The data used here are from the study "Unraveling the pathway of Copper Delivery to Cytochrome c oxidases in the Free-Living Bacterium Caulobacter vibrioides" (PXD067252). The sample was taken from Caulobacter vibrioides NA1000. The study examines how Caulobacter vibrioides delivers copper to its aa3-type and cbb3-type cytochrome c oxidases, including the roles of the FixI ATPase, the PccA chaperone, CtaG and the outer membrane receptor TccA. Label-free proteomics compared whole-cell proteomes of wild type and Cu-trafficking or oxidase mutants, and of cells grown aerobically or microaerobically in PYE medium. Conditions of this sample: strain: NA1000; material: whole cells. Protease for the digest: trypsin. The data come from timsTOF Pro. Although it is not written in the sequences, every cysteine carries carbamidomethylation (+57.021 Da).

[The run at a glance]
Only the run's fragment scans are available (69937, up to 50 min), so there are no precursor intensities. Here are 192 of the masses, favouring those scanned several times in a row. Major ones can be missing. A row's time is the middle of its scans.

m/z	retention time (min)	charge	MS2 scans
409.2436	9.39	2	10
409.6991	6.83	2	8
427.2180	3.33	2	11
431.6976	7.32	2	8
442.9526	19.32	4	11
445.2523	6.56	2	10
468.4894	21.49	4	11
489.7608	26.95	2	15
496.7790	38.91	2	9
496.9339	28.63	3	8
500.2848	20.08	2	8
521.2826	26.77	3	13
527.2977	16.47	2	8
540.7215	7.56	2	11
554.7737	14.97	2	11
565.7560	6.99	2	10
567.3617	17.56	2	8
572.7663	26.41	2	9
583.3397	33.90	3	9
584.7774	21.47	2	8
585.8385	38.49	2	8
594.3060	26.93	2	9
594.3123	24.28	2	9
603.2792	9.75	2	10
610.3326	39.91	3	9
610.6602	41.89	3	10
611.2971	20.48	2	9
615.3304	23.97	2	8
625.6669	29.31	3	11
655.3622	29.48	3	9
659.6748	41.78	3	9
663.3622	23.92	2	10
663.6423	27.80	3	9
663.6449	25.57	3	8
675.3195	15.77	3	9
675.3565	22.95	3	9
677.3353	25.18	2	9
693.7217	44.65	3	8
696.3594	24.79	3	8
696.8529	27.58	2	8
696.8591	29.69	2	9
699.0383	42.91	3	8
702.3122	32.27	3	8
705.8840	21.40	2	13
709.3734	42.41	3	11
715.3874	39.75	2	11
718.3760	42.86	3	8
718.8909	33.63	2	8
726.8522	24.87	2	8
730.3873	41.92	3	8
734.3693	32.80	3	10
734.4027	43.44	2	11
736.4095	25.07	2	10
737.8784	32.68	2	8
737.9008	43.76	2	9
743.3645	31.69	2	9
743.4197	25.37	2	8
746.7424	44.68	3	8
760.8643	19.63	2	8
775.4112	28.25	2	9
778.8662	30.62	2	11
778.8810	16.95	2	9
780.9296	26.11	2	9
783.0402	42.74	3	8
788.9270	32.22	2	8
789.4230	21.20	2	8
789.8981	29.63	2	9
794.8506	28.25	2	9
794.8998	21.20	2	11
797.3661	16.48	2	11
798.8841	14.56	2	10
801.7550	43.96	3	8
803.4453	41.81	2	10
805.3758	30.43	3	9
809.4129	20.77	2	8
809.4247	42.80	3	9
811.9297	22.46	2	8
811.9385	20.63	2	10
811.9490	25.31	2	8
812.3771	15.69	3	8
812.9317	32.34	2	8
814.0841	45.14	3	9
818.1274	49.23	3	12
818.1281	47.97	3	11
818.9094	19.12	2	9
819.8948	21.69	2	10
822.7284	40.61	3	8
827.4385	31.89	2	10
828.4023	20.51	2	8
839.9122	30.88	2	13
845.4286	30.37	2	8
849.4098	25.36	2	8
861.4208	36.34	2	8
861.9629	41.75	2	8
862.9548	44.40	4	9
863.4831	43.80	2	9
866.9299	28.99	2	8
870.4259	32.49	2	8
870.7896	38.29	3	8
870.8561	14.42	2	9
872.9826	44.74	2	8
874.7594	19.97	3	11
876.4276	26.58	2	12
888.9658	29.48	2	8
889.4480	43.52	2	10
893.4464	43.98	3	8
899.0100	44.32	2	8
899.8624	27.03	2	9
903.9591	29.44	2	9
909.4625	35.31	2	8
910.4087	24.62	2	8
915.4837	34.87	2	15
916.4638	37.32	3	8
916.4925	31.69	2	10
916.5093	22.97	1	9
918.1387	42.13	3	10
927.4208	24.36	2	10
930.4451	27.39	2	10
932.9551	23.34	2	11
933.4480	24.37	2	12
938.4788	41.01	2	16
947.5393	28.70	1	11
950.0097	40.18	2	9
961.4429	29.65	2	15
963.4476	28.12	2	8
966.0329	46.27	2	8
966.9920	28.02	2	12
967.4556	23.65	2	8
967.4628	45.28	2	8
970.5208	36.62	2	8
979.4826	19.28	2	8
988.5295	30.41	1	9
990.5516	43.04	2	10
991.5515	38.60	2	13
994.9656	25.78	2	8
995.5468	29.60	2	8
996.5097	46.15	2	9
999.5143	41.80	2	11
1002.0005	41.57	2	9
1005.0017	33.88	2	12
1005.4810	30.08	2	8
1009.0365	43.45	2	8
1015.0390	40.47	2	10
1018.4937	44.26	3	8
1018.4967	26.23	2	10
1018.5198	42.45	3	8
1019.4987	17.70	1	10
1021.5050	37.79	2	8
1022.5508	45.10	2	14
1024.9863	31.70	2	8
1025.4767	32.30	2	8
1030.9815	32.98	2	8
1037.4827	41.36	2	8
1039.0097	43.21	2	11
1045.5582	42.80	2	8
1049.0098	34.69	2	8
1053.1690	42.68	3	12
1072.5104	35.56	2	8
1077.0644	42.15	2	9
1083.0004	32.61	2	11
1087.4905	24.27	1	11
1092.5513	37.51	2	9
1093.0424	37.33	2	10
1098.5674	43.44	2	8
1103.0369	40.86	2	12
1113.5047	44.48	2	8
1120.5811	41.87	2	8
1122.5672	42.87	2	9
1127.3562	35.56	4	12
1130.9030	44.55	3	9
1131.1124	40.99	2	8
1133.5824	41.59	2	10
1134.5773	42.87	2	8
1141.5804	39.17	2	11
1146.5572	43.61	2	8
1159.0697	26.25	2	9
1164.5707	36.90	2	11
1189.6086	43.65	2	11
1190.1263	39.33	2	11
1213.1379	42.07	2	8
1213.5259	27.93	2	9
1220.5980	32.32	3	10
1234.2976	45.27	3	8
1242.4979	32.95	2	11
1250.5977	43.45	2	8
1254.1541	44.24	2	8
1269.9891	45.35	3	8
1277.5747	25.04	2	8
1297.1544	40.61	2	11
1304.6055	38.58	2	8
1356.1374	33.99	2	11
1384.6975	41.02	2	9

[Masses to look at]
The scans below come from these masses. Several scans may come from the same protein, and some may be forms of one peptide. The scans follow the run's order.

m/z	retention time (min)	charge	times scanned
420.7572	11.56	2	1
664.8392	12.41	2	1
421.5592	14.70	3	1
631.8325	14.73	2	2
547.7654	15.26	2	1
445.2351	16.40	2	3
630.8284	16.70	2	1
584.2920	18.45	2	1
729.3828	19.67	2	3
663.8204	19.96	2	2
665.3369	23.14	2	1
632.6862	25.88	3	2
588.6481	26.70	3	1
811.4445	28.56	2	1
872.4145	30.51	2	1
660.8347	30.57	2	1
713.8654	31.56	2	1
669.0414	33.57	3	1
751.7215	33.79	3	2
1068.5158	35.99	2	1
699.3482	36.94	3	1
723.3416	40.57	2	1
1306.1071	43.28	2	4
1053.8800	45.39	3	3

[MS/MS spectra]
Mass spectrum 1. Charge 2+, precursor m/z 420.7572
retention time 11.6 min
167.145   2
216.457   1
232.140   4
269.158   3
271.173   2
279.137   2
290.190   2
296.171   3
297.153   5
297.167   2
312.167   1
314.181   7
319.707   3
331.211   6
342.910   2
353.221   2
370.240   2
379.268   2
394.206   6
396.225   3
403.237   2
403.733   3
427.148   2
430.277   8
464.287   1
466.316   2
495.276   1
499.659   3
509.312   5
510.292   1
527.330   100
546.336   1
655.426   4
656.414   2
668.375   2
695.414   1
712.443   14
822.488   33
Putative IDs:
* QGKPVVGR	confident
Source protein: TldD/PmbA family protein (CCNA_02915, A0A0H3CB00)
Peaks accounted for:
- 232.140: y2
- 296.171: b3-H2O
- 297.153: b3-NH3
- 314.181: b3
- 319.707: y6-NH3^2
- 331.211: y3
- 353.221: PVVG internal
- 394.206: b4-NH3
- 430.277: y4
- 527.330: y5
- 655.426: y6
- 695.414: y7-NH3
- 712.443: y7

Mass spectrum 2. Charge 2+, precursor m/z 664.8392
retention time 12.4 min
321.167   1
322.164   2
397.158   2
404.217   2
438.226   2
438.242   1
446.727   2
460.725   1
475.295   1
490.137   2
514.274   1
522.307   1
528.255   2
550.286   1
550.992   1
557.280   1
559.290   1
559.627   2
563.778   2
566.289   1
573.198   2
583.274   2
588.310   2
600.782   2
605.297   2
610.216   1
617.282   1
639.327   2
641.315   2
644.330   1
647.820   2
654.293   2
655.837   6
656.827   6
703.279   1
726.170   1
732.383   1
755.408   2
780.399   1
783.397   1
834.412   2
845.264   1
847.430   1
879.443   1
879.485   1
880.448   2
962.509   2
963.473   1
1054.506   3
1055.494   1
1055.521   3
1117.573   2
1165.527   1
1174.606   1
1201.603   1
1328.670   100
Putative IDs:
* GPGHTVRGEYQK	probable
Source protein: Ketol-acid reductoisomerase (NADP(+)) (ilvC, B8GXW2)
Peaks accounted for:
- 550.286: y9-H2O^2
- 559.290: y9^2
- 583.274: b11-NH3^2
- 655.837: precursor-H2O^2
- 780.399: y6
- 962.509: y8-H2O
- 1054.506: b10
- 1117.573: y9
- 1165.527: b11-NH3
- 1174.606: y10
- 1328.670: precursor

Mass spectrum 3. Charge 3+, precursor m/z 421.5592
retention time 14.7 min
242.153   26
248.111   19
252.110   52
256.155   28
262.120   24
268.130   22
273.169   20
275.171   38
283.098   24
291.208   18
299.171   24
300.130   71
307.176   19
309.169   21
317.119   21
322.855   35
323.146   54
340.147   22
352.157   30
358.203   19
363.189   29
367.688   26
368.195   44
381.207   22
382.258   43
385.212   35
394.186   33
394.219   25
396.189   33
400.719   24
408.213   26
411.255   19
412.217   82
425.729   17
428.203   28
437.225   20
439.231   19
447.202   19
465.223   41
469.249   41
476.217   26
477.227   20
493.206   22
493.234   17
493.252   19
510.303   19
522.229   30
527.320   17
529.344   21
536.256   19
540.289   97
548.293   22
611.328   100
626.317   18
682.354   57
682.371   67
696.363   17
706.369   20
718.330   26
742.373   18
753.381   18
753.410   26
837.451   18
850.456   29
Putative IDs:
* LQGNPAAAAGHGAK	confident
Source protein: Spermidine/putrescine transport system permease protein potC (CCNA_03236, A0A0H3CED6)
Peaks accounted for:
- 242.153: b2
- 252.110: GHG internal
- 275.171: y3
- 299.171: b3
- 300.130: QGN internal
- 323.146: AGHG internal
- 394.219: y4-H2O
- 396.189: b4-NH3
- 425.729: y10^2
- 439.231: PAAAAG internal
- 469.249: y5
- 493.234: b5-NH3
- 540.289: y6
- 611.328: y7
- 682.371: y8
- 753.410: y9
- 850.456: y10

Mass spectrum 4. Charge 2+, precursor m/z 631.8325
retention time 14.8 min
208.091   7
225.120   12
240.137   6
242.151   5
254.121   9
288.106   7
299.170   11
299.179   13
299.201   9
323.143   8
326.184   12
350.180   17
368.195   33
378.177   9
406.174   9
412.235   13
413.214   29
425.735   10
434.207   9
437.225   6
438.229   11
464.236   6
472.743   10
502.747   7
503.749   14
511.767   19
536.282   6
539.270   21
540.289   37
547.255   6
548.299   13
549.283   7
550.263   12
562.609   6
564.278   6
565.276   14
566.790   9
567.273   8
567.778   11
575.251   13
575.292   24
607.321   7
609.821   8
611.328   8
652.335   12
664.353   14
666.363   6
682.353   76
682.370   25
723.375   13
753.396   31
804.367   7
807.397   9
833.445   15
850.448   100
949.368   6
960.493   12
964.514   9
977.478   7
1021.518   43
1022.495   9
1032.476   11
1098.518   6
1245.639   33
Same neutral mass as scan 3, in a different charge state and at about the same time. Recurring here: scan 3's b2, b3, y6, y7, y8, y9, y10 and y10^2.
Putative IDs:
* LQGNPAAAAGHGAK	confident
Source protein: Spermidine/putrescine transport system permease protein potC (CCNA_03236, A0A0H3CED6)
Peaks accounted for:
- 225.120: b2-NH3
- 240.137: PAA internal
- 242.151: b2
- 299.170: b3
- 412.235: y4
- 413.214: b4
- 425.735: y10^2
- 502.747: y12-NH3^2
- 540.289: y6
- 550.263: b13-NH3^2
- 564.278: b6-NH3
- 575.292: y13^2
- 611.328: y7
- 652.335: b7
- 682.370: y8
- 723.375: b8
- 753.396: y9
- 850.448: y10
- 964.514: y11
- 1021.518: y12

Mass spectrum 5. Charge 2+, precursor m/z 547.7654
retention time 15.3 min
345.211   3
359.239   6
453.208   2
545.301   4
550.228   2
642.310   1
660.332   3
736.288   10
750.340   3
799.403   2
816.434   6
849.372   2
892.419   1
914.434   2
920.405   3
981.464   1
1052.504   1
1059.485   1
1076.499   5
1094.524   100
Putative IDs:
* YDRDADLAR	confident
Source protein: Ketol-acid reductoisomerase (NADP(+)) (ilvC, B8GXW2)
Peaks accounted for:
- 359.239: y3
- 545.301: y5
- 550.228: b4
- 642.310: y6-H2O
- 660.332: y6
- 736.288: b6
- 799.403: y7-NH3
- 816.434: y7
- 849.372: b7
- 892.419: a8
- 914.434: y8-NH3
- 920.405: b8
- 1094.524: precursor

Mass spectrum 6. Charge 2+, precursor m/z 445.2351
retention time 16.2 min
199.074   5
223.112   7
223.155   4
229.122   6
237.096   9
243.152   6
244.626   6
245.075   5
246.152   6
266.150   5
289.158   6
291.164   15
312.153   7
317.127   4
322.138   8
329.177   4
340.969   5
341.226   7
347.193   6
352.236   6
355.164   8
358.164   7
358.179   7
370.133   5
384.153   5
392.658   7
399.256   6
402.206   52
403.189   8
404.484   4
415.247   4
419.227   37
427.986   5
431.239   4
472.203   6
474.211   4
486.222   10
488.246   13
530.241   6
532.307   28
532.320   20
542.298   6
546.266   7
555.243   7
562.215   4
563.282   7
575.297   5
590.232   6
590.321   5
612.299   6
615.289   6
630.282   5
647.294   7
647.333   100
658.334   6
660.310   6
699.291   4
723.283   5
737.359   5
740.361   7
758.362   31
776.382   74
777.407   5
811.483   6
Putative IDs:
* LEDIQSGK	confident
Source protein: Ketol-acid reductoisomerase (NADP(+)) (ilvC, B8GXW2)
Peaks accounted for:
- 245.075: ED internal
- 291.164: y3
- 358.164: b3
- 402.206: y4-NH3
- 419.227: y4
- 486.222: EDIQ internal
- 532.307: y5
- 647.333: y6
- 758.362: y7-H2O
- 776.382: y7

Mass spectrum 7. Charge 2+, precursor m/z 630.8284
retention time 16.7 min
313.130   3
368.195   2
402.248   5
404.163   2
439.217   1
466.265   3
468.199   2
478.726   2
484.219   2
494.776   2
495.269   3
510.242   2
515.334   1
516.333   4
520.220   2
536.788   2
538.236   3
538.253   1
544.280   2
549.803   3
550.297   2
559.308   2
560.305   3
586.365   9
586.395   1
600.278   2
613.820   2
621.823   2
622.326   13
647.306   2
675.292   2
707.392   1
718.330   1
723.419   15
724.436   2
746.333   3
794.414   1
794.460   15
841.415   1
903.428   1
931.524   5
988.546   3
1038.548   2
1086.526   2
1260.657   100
Putative IDs:
* GSQGHAHALNLR	confident
Source protein: Ketol-acid reductoisomerase (NADP(+)) (ilvC, B8GXW2)
Peaks accounted for:
- 402.248: y3
- 466.265: y8^2
- 478.726: b10-NH3^2
- 494.776: y9^2
- 510.242: a6
- 515.334: y4
- 520.220: b6-H2O
- 538.236: b6
- 550.297: y10-NH3^2
- 586.365: y5
- 621.823: precursor-H2O^2
- 622.326: precursor-NH3^2
- 675.292: b7
- 723.419: y6
- 746.333: b8
- 794.460: y7
- 841.415: b9-H2O
- 931.524: y8
- 988.546: y9
- 1086.526: b11
- 1260.657: precursor

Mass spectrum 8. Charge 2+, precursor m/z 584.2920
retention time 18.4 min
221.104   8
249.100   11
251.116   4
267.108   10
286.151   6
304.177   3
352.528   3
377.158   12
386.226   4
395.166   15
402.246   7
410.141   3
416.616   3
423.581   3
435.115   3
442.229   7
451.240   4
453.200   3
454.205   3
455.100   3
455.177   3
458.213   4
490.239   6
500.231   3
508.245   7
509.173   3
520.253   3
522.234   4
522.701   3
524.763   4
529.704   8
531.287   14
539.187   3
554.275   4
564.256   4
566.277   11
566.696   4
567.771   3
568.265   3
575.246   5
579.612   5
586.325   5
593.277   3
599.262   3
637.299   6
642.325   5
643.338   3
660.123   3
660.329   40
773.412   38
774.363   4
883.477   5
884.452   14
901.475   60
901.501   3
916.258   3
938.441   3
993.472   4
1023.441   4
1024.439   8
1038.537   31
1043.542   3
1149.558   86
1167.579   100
Putative IDs:
* EHQIEEVGAR	confident
Source protein: Ketol-acid reductoisomerase (NADP(+)) (ilvC, B8GXW2)
Peaks accounted for:
- 249.100: b2-H2O
- 267.108: b2
- 286.151: y3-NH3
- 377.158: b3-H2O
- 395.166: b3
- 402.246: y4
- 442.229: y8-H2O^2
- 451.240: y8^2
- 453.200: b8-NH3^2
- 490.239: b4-H2O
- 500.231: QIEE internal
- 508.245: b4
- 531.287: y5
- 637.299: b5
- 642.325: y6-H2O
- 660.329: y6
- 773.412: y7
- 884.452: y8-NH3
- 901.475: y8
- 993.472: b9
- 1038.537: y9
- 1167.579: precursor

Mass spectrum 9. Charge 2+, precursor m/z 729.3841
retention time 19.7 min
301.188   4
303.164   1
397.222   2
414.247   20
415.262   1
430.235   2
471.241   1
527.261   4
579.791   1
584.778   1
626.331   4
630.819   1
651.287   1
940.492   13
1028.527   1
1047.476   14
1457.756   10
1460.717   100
Putative IDs:
* KASASAEAQALEPGK	possible
Source protein: TldD/PmbA family protein (CCNA_02915, A0A0H3CB00), if the peptide is right
Peaks accounted for:
- 301.188: y3
- 430.235: y4
- 1028.527: b11
- 1457.756: precursor

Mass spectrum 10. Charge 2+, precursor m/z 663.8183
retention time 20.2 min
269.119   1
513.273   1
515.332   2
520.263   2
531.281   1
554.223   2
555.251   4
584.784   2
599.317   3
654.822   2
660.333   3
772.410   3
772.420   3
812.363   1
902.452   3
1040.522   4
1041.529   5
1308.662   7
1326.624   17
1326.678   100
Putative IDs:
* SAEHQ[Deamidated]IEEVGAR	probable
Source protein: Ketol-acid reductoisomerase (NADP(+)) (ilvC, B8GXW2)
Peaks accounted for:
- 520.263: y9^2
- 554.223: b5
- 584.784: y10^2
- 660.333: y6
- 902.452: y8
- 1326.624: precursor

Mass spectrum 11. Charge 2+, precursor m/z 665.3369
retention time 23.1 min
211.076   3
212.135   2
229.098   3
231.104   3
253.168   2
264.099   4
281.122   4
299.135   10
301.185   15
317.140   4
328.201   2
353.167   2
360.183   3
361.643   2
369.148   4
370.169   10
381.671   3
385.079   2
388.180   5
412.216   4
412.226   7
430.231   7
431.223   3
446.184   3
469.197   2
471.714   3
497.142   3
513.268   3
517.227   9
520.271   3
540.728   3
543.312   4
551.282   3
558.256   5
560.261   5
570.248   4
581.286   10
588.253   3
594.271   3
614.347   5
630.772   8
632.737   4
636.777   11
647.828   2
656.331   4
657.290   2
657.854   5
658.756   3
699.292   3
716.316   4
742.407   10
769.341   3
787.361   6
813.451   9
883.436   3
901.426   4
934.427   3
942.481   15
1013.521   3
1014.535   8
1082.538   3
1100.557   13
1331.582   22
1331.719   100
Putative IDs:
* ASASAEAQALEPGK	confident
Source protein: TldD/PmbA family protein (CCNA_02915, A0A0H3CB00)
Peaks accounted for:
- 299.135: b4-H2O
- 301.185: y3
- 317.140: b4
- 360.183: a5
- 370.169: b5-H2O
- 388.180: b5
- 412.216: y4-H2O
- 430.231: y4
- 517.227: b6
- 543.312: y5
- 560.261: a7
- 570.248: b7-H2O
- 588.253: b7
- 614.347: y6
- 656.331: precursor-H2O^2
- 699.292: b8-NH3
- 716.316: b8
- 742.407: y7
- 769.341: b9-H2O
- 787.361: b9
- 813.451: y8
- 942.481: y9
- 1013.521: y10
- 1082.538: y11-H2O
- 1100.557: y11

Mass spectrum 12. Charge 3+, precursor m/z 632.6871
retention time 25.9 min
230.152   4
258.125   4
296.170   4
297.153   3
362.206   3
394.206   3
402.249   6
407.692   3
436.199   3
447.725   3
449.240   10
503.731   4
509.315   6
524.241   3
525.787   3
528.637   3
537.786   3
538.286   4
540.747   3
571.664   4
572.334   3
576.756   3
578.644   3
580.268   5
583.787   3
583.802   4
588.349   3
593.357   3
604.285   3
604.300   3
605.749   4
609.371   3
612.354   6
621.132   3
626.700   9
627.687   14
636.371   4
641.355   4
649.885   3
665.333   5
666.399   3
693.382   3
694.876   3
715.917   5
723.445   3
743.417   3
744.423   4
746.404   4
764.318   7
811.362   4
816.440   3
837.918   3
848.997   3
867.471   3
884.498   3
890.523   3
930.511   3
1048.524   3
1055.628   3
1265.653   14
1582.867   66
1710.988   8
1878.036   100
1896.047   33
Putative IDs:
* QGKPVVGRPGNIIMSGGTK	confident
Source protein: TldD/PmbA family protein (CCNA_02915, A0A0H3CB00)
Peaks accounted for:
- 230.152: y2-H2O
- 296.170: b3-H2O
- 297.153: b3-NH3
- 362.206: y4
- 394.206: b4-NH3
- 449.240: y5
- 537.786: y11^2
- 538.286: y11^2+i
- 580.268: y6
- 593.357: b12-H2O^2
- 609.371: b6
- 649.885: b13-H2O^2
- 666.399: b7
- 743.417: y15^2
- 816.440: b17-NH3^2
- 884.498: y18^2
- 1582.867: y16
- 1710.988: y17
- 1896.047: precursor

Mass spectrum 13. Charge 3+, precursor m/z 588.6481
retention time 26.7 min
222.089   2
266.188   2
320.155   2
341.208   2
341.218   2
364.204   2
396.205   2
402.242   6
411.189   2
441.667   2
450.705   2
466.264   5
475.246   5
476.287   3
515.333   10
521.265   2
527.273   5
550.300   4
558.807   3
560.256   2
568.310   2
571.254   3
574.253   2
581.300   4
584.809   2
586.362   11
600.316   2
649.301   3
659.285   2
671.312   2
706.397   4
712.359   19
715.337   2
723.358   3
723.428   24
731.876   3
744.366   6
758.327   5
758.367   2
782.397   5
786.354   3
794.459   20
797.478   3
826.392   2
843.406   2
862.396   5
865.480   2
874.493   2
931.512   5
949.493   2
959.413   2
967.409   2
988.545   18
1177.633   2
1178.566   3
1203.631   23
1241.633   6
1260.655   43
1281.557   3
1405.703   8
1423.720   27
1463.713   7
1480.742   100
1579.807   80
Relative to scan 7, this peptide measures about 503.28 Da heavier. Recurring here: scan 7's y3, y4, y5, y6, y7, y8, y8^2 and y9. Shifted by that mass: scan 7's b7 to 1178.566 (b12 here).
Putative IDs:
* AIVGYGSQGHAHALNLR	confident
Source protein: Ketol-acid reductoisomerase (NADP(+)) (ilvC, B8GXW2)
Peaks accounted for:
- 266.188: b3-H2O
- 341.218: b4
- 402.242: y3
- 466.264: y8^2
- 515.333: y4
- 521.265: b11^2
- 527.273: y15^3
- 550.300: y10-NH3^2
- 558.807: y10^2
- 586.362: y5
- 706.397: y6-NH3
- 712.359: y13^2
- 723.428: y6
- 731.876: y14-H2O^2
- 794.459: y7
- 931.512: y8
- 988.545: y9
- 1178.566: b12
- 1203.631: y11
- 1260.655: y12
- 1405.703: y13-H2O
- 1423.720: y13
- 1463.713: y14-NH3
- 1480.742: y14
- 1579.807: y15

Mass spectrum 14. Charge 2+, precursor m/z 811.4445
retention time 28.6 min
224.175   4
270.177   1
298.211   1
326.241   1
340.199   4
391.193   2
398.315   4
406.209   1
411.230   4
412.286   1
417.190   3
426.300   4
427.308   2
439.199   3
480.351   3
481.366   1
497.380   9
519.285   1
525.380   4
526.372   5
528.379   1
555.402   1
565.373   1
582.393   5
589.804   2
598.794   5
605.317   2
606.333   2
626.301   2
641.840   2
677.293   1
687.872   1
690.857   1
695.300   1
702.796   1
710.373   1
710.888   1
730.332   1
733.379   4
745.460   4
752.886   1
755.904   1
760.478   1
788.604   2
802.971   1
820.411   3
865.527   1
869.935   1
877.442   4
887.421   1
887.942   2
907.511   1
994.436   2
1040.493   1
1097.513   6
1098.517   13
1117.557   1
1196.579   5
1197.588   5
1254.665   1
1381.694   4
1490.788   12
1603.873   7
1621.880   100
Putative IDs:
* KIAIVGYGSQGHAHAL	confident
Source protein: Ketol-acid reductoisomerase (NADP(+)) (ilvC, B8GXW2)
Peaks accounted for:
- 224.175: b2-H2O
- 298.211: IAI internal
- 340.199: y3
- 398.315: a4
- 411.230: y4
- 426.300: b4
- 497.380: a5
- 525.380: b5
- 565.373: b6-NH3
- 582.393: b6
- 598.794: y12^2
- 605.317: y6
- 606.333: b12^2
- 641.840: b13^2
- 690.857: y14^2
- 710.373: b14^2
- 733.379: y7
- 745.460: b7
- 820.411: y8
- 877.442: y9
- 1040.493: y10
- 1097.513: y11
- 1196.579: y12
- 1197.588: y12+i
- 1490.788: b15
- 1621.880: precursor

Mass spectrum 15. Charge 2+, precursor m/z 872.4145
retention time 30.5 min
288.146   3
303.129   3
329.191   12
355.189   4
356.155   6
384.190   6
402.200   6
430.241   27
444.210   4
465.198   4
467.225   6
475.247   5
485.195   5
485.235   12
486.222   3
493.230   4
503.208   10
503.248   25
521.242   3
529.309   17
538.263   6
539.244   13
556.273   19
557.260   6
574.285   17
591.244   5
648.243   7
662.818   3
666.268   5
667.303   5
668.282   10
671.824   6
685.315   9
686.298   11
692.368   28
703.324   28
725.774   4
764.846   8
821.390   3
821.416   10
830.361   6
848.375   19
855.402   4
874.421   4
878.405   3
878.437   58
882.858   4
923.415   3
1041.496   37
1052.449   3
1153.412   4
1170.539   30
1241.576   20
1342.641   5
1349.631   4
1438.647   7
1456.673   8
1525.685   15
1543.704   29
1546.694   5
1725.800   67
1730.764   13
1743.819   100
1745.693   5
Putative IDs:
* SISNTAEYGEYVTGPR	confident
Source protein: Ketol-acid reductoisomerase (NADP(+)) (ilvC, B8GXW2)
Peaks accounted for:
- 303.129: SNT internal
- 329.191: y3
- 384.190: b4-H2O
- 402.200: b4
- 430.241: y4
- 465.198: TAEY internal
- 485.235: b5-H2O
- 486.222: b5-NH3
- 493.230: EYVT internal
- 503.248: b5
- 529.309: y5
- 556.273: b6-H2O
- 557.260: b6-NH3
- 574.285: b6
- 662.818: y12-H2O^2
- 671.824: y12^2
- 685.315: b7-H2O
- 686.298: b7-NH3
- 692.368: y6
- 703.324: b7
- 821.416: y7
- 848.375: b8-H2O
- 878.437: y8
- 923.415: b9
- 1041.496: y9
- 1052.449: b10
- 1170.539: y10
- 1241.576: y11
- 1342.641: y12
- 1438.647: y13-H2O
- 1456.673: y13
- 1525.685: y14-H2O
- 1543.704: y14
- 1743.819: precursor

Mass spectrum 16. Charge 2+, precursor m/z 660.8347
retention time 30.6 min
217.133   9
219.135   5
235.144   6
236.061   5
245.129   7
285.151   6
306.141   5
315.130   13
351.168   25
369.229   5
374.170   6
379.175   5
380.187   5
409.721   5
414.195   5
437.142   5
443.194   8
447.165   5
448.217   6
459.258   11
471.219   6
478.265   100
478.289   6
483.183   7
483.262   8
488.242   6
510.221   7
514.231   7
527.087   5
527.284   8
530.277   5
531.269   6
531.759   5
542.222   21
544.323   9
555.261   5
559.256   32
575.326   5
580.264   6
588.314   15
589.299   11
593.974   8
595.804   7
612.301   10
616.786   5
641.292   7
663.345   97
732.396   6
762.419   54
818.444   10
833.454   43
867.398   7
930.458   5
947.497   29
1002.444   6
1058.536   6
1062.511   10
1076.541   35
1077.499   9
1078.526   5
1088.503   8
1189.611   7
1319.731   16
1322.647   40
Putative IDs:
* MLENAVGQPSFK	confident
Source protein: Ketol-acid reductoisomerase (NADP(+)) (ilvC, B8GXW2)
Peaks accounted for:
- 217.133: a2
- 245.129: b2
- 315.130: ENA internal
- 374.170: b3
- 414.195: ENAV internal
- 478.265: y4
- 542.222: b5-NH3
- 559.256: b5
- 588.314: y5-H2O
- 589.299: y5-NH3
- 641.292: b6-NH3
- 663.345: y6
- 762.419: y7
- 833.454: y8
- 930.458: y9-NH3
- 947.497: y9
- 1058.536: y10-H2O
- 1076.541: y10
- 1189.611: y11

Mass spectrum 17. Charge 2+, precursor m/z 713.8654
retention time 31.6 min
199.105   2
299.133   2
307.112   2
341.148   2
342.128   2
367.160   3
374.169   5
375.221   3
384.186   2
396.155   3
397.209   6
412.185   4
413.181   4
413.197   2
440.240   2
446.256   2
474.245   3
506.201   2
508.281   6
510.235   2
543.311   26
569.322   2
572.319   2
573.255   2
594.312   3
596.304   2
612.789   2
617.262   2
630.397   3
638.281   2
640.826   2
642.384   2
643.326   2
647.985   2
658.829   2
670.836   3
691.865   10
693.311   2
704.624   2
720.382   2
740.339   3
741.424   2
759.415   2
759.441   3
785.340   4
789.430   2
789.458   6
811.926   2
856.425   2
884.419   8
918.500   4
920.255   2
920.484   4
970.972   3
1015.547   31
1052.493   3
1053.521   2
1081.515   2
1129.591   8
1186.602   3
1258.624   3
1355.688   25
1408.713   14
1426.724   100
Putative IDs:
* APENPEFVPAVEK	confident
Source protein: TldD/PmbA family protein (CCNA_02915, A0A0H3CB00)
Peaks accounted for:
- 341.148: PEN internal
- 375.221: y3
- 384.186: a4
- 397.209: PAVE internal
- 412.185: b4
- 446.256: y4
- 508.281: y9^2
- 543.311: y5
- 638.281: b6
- 642.384: y6
- 785.340: b7
- 789.458: y7
- 856.425: a8
- 884.419: b8
- 918.500: y8
- 1015.547: y9
- 1052.493: b10
- 1129.591: y10
- 1258.624: y11
- 1355.688: y12
- 1426.724: precursor

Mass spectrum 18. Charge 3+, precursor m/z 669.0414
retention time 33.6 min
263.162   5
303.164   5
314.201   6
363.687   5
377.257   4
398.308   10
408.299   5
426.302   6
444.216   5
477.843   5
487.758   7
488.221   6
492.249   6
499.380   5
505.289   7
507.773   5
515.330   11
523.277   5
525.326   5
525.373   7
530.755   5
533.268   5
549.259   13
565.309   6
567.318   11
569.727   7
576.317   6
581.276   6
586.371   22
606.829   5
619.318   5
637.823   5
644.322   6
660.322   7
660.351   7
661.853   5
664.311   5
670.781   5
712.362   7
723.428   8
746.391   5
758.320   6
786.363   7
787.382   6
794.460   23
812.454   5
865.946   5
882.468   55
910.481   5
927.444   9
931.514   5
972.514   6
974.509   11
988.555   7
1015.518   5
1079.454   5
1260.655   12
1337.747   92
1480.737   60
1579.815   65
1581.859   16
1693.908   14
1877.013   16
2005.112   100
Compared with scan 13, the neutral mass is about 241.18 Da heavier. Shared peaks include that scan's y6, y7, y8, y9, y12, y13^2, y14 and y15.
Putative IDs:
* KIAIVGYGSQGHAHALNLR	confident
Source protein: Ketol-acid reductoisomerase (NADP(+)) (ilvC, B8GXW2)
Peaks accounted for:
- 408.299: b4-H2O
- 426.302: b4
- 515.330: y4
- 525.373: b5
- 586.371: y5
- 712.362: y13^2
- 723.428: y6
- 794.460: y7
- 882.468: y17^2
- 931.514: y8
- 988.555: y9
- 1260.655: y12
- 1480.737: y14
- 1579.815: y15
- 1877.013: y18
- 2005.112: precursor

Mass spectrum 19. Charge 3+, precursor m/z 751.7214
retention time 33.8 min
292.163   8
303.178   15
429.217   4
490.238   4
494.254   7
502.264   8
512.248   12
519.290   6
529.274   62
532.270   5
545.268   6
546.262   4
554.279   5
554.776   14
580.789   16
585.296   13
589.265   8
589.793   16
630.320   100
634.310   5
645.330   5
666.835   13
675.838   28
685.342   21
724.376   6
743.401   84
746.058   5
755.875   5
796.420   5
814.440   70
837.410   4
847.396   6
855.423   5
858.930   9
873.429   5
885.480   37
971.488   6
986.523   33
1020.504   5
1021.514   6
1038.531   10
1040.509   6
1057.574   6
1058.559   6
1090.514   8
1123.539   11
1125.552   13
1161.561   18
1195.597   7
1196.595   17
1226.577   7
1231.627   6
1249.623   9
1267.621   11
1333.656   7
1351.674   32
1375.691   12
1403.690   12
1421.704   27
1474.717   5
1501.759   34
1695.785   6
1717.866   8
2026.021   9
Putative IDs:
* QVYKPSSTFSAATAAITPEQR	confident
Source protein: TldD/PmbA family protein (CCNA_02915, A0A0H3CB00)
Peaks accounted for:
- 292.163: YK internal
- 303.178: y2
- 502.264: b4-NH3
- 512.248: y4-NH3
- 519.290: b4
- 529.274: y4
- 554.279: b10-H2O^2
- 554.776: b10-NH3^2
- 589.793: b11-H2O^2
- 630.320: y5
- 634.310: b12^2
- 675.838: b13-H2O^2
- 743.401: y6
- 746.058: precursor-NH3^3
- 755.875: b15^2
- 796.420: y7-H2O
- 814.440: y7
- 858.930: y17-H2O^2
- 873.429: b8-H2O
- 885.480: y8
- 986.523: y9
- 1020.504: b9-H2O
- 1021.514: b9-NH3
- 1038.531: b9
- 1057.574: y10
- 1125.552: b10
- 1196.595: b11
- 1249.623: b12-H2O
- 1267.621: b12
- 1351.674: b13-NH3
- 1421.704: b14-H2O
- 1717.866: y17-NH3
- 2026.021: y19

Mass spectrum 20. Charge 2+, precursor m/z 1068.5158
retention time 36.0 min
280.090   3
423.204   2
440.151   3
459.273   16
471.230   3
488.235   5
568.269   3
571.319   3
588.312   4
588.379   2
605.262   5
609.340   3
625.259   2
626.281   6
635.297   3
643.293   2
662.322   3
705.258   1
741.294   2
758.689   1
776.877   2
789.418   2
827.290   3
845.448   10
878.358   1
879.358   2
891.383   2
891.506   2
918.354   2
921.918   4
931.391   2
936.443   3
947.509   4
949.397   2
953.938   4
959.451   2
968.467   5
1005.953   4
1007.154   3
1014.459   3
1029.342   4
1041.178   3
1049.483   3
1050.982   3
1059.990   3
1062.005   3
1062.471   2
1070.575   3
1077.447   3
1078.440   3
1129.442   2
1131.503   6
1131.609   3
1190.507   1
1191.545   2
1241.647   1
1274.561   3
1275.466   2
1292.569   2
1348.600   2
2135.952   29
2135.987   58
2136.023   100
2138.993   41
Putative IDs:
* LSTADECTAQLTGSIEGNIR	probable
Source protein: TldD/PmbA family protein (CCNA_02915, A0A0H3CB00)
Peaks accounted for:
- 459.273: y4
- 488.235: b5
- 588.312: y5
- 845.448: y8
- 878.358: b8
- 931.391: b9-H2O
- 949.397: b9
- 959.451: y18-H2O^2
- 968.467: y18^2
- 1059.990: precursor-NH3^2
- 1077.447: b10
- 1241.647: y12-NH3
- 1274.561: b12-NH3
- 1348.600: b13
- 2136.023: precursor

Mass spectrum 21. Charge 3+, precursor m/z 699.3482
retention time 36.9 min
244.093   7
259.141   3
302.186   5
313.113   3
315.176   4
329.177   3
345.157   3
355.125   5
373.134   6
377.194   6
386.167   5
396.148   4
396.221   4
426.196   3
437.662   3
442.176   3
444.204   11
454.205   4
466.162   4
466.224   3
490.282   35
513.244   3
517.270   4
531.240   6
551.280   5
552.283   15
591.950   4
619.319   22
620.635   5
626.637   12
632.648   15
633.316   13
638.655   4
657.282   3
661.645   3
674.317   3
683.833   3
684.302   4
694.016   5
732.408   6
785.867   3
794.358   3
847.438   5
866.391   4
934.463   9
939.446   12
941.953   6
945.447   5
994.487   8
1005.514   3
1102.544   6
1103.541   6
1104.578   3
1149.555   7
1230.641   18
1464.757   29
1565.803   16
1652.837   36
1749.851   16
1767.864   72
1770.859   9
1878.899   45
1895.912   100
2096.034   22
Putative IDs:
* SLQDSTSFKPASDIEIAMR	confident
Source protein: TldD/PmbA family protein (CCNA_02915, A0A0H3CB00)
Peaks accounted for:
- 244.093: QD internal
- 329.177: b3
- 377.194: y3
- 426.196: b4-H2O
- 444.204: b4
- 490.282: y4
- 531.240: b5
- 619.319: y5
- 632.648: y17^3
- 674.317: b13-NH3^2
- 732.408: y6
- 847.438: y7
- 866.391: b8
- 934.463: y8
- 939.446: y17-H2O^2
- 994.487: b9
- 1005.514: y9
- 1102.544: y10
- 1103.541: y10+i
- 1230.641: y11
- 1464.757: y13
- 1565.803: y14
- 1652.837: y15
- 1749.851: y16-H2O
- 1767.864: y16
- 1878.899: y17-NH3
- 1895.912: y17
- 2096.034: precursor

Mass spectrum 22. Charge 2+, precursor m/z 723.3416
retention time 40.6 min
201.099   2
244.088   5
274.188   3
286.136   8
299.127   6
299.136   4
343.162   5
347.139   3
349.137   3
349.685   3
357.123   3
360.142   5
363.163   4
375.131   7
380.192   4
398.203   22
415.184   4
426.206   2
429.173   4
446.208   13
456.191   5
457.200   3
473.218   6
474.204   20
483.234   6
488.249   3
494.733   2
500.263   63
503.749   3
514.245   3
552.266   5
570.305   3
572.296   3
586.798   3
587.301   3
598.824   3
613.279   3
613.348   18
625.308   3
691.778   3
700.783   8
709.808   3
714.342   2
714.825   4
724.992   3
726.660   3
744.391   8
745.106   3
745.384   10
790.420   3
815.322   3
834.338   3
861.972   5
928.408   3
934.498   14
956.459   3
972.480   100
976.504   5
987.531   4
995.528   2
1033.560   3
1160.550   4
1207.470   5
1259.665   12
Putative IDs:
* VGEGMPMMIPPMR	confident
Source protein: TldD/PmbA family protein (CCNA_02915, A0A0H3CB00)
Peaks accounted for:
- 286.136: b3
- 343.162: b4
- 360.142: MPM internal
- 375.131: GEGM internal
- 446.208: a5
- 456.191: b5-H2O
- 474.204: b5
- 483.234: y4-NH3
- 500.263: y4
- 552.266: y9^2
- 613.348: y5
- 714.342: precursor-H2O^2
- 714.825: precursor-NH3^2
- 744.391: y6
- 815.322: b8-H2O
- 928.408: b9-H2O
- 972.480: y8
- 1160.550: y10

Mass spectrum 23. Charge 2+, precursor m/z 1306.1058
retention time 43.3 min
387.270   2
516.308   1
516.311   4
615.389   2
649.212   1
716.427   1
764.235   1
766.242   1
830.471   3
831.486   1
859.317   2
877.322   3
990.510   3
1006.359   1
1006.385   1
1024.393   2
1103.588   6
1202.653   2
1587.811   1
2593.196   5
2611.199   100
Putative IDs:
* EECETDLFGEQAVLCGGTVELVR	confident
Source protein: Ketol-acid reductoisomerase (NADP(+)) (ilvC, B8GXW2)
Peaks accounted for:
- 387.270: y3
- 516.311: y4
- 615.389: y5
- 649.212: b5
- 716.427: y6
- 764.235: b6
- 830.471: y8
- 859.317: b7-H2O
- 877.322: b7
- 990.510: y9
- 1006.385: b8-H2O
- 1024.393: b8
- 1103.588: y10
- 1202.653: y11
- 1587.811: y15
- 2611.199: precursor

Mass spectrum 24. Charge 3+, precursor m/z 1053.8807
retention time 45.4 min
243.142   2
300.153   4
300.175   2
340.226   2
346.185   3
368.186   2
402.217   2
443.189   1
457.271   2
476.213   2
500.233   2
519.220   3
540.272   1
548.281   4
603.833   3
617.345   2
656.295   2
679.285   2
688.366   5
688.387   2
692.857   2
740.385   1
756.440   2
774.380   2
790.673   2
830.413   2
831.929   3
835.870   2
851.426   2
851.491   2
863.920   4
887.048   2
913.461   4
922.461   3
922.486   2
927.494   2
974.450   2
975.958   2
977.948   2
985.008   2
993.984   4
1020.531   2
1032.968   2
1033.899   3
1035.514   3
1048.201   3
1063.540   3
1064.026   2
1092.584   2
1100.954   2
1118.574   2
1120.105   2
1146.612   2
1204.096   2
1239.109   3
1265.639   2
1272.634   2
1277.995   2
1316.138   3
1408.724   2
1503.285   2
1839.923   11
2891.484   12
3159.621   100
Putative IDs:
* GGGVPCLIAVHHNATGNALDLGLAYASAIGGGR	probable
Source protein: Ketol-acid reductoisomerase (NADP(+)) (ilvC, B8GXW2)
Peaks accounted for:
- 346.185: y4
- 368.186: b5
- 617.345: y7
- 688.366: y8
- 851.426: y9
- 863.920: b18^2
- 922.486: y10
- 1048.201: precursor-NH3^3
- 1092.584: y12
- 1118.574: y23^2
- 1839.923: b19
- 3159.621: precursor

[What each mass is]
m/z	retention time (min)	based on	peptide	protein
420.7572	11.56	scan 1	QGKPVVGR	TldD/PmbA family protein (A0A0H3CB00)
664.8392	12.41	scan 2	GPGHTVRGEYQK	ilvC
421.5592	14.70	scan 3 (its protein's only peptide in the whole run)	LQGNPAAAAGHGAK	Spermidine/putrescine transport system permease protein potC (A0A0H3CED6) (rests on one peptide)
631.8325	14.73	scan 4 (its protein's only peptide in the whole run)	LQGNPAAAAGHGAK	Spermidine/putrescine transport system permease protein potC (A0A0H3CED6) (rests on one peptide)
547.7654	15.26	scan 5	YDRDADLAR	ilvC
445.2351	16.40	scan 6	LEDIQSGK	ilvC
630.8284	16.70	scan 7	GSQGHAHALNLR	ilvC
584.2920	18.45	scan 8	EHQIEEVGAR	ilvC
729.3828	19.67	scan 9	KASASAEAQALEPGK (uncertain)	TldD/PmbA family protein (A0A0H3CB00), if the peptide is right
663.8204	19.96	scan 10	SAEHQ[Deamidated]IEEVGAR	ilvC
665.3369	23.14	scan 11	ASASAEAQALEPGK	TldD/PmbA family protein (A0A0H3CB00)
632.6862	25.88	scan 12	QGKPVVGRPGNIIMSGGTK	TldD/PmbA family protein (A0A0H3CB00)
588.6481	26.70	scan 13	AIVGYGSQGHAHALNLR	ilvC
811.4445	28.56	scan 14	KIAIVGYGSQGHAHAL	ilvC
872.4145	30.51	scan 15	SISNTAEYGEYVTGPR	ilvC
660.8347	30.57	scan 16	MLENAVGQPSFK	ilvC
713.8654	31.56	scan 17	APENPEFVPAVEK	TldD/PmbA family protein (A0A0H3CB00)
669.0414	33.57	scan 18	KIAIVGYGSQGHAHALNLR	ilvC
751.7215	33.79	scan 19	QVYKPSSTFSAATAAITPEQR	TldD/PmbA family protein (A0A0H3CB00)
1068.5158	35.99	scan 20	LSTADECTAQLTGSIEGNIR	TldD/PmbA family protein (A0A0H3CB00)
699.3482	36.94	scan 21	SLQDSTSFKPASDIEIAMR	TldD/PmbA family protein (A0A0H3CB00)
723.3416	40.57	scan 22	VGEGMPMMIPPMR	TldD/PmbA family protein (A0A0H3CB00)
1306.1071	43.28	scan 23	EECETDLFGEQAVLCGGTVELVR	ilvC
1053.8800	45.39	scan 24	GGGVPCLIAVHHNATGNALDLGLAYASAIGGGR	ilvC

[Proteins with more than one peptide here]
- Scans 1, 11, 12, 17, 19, 20, 21 and 22: 8 peptides of TldD/PmbA family protein (CCNA_02915, A0A0H3CB00). These scans cover residues 19-38, 92-125, 191-209, 211-224, 322-340 and 416-428 of its 441 residues. Scan 9 may belong here too.
- Scans 2, 5, 6, 7, 8, 10, 13, 14, 15, 16, 18, 23 and 24: 13 peptides of Ketol-acid reductoisomerase (NADP(+)) (ilvC, B8GXW2). These scans cover residues 5-13, 18-36, 132-176, 186-208, 250-265, 279-286, 292-303 and 309-320 of its 339 residues.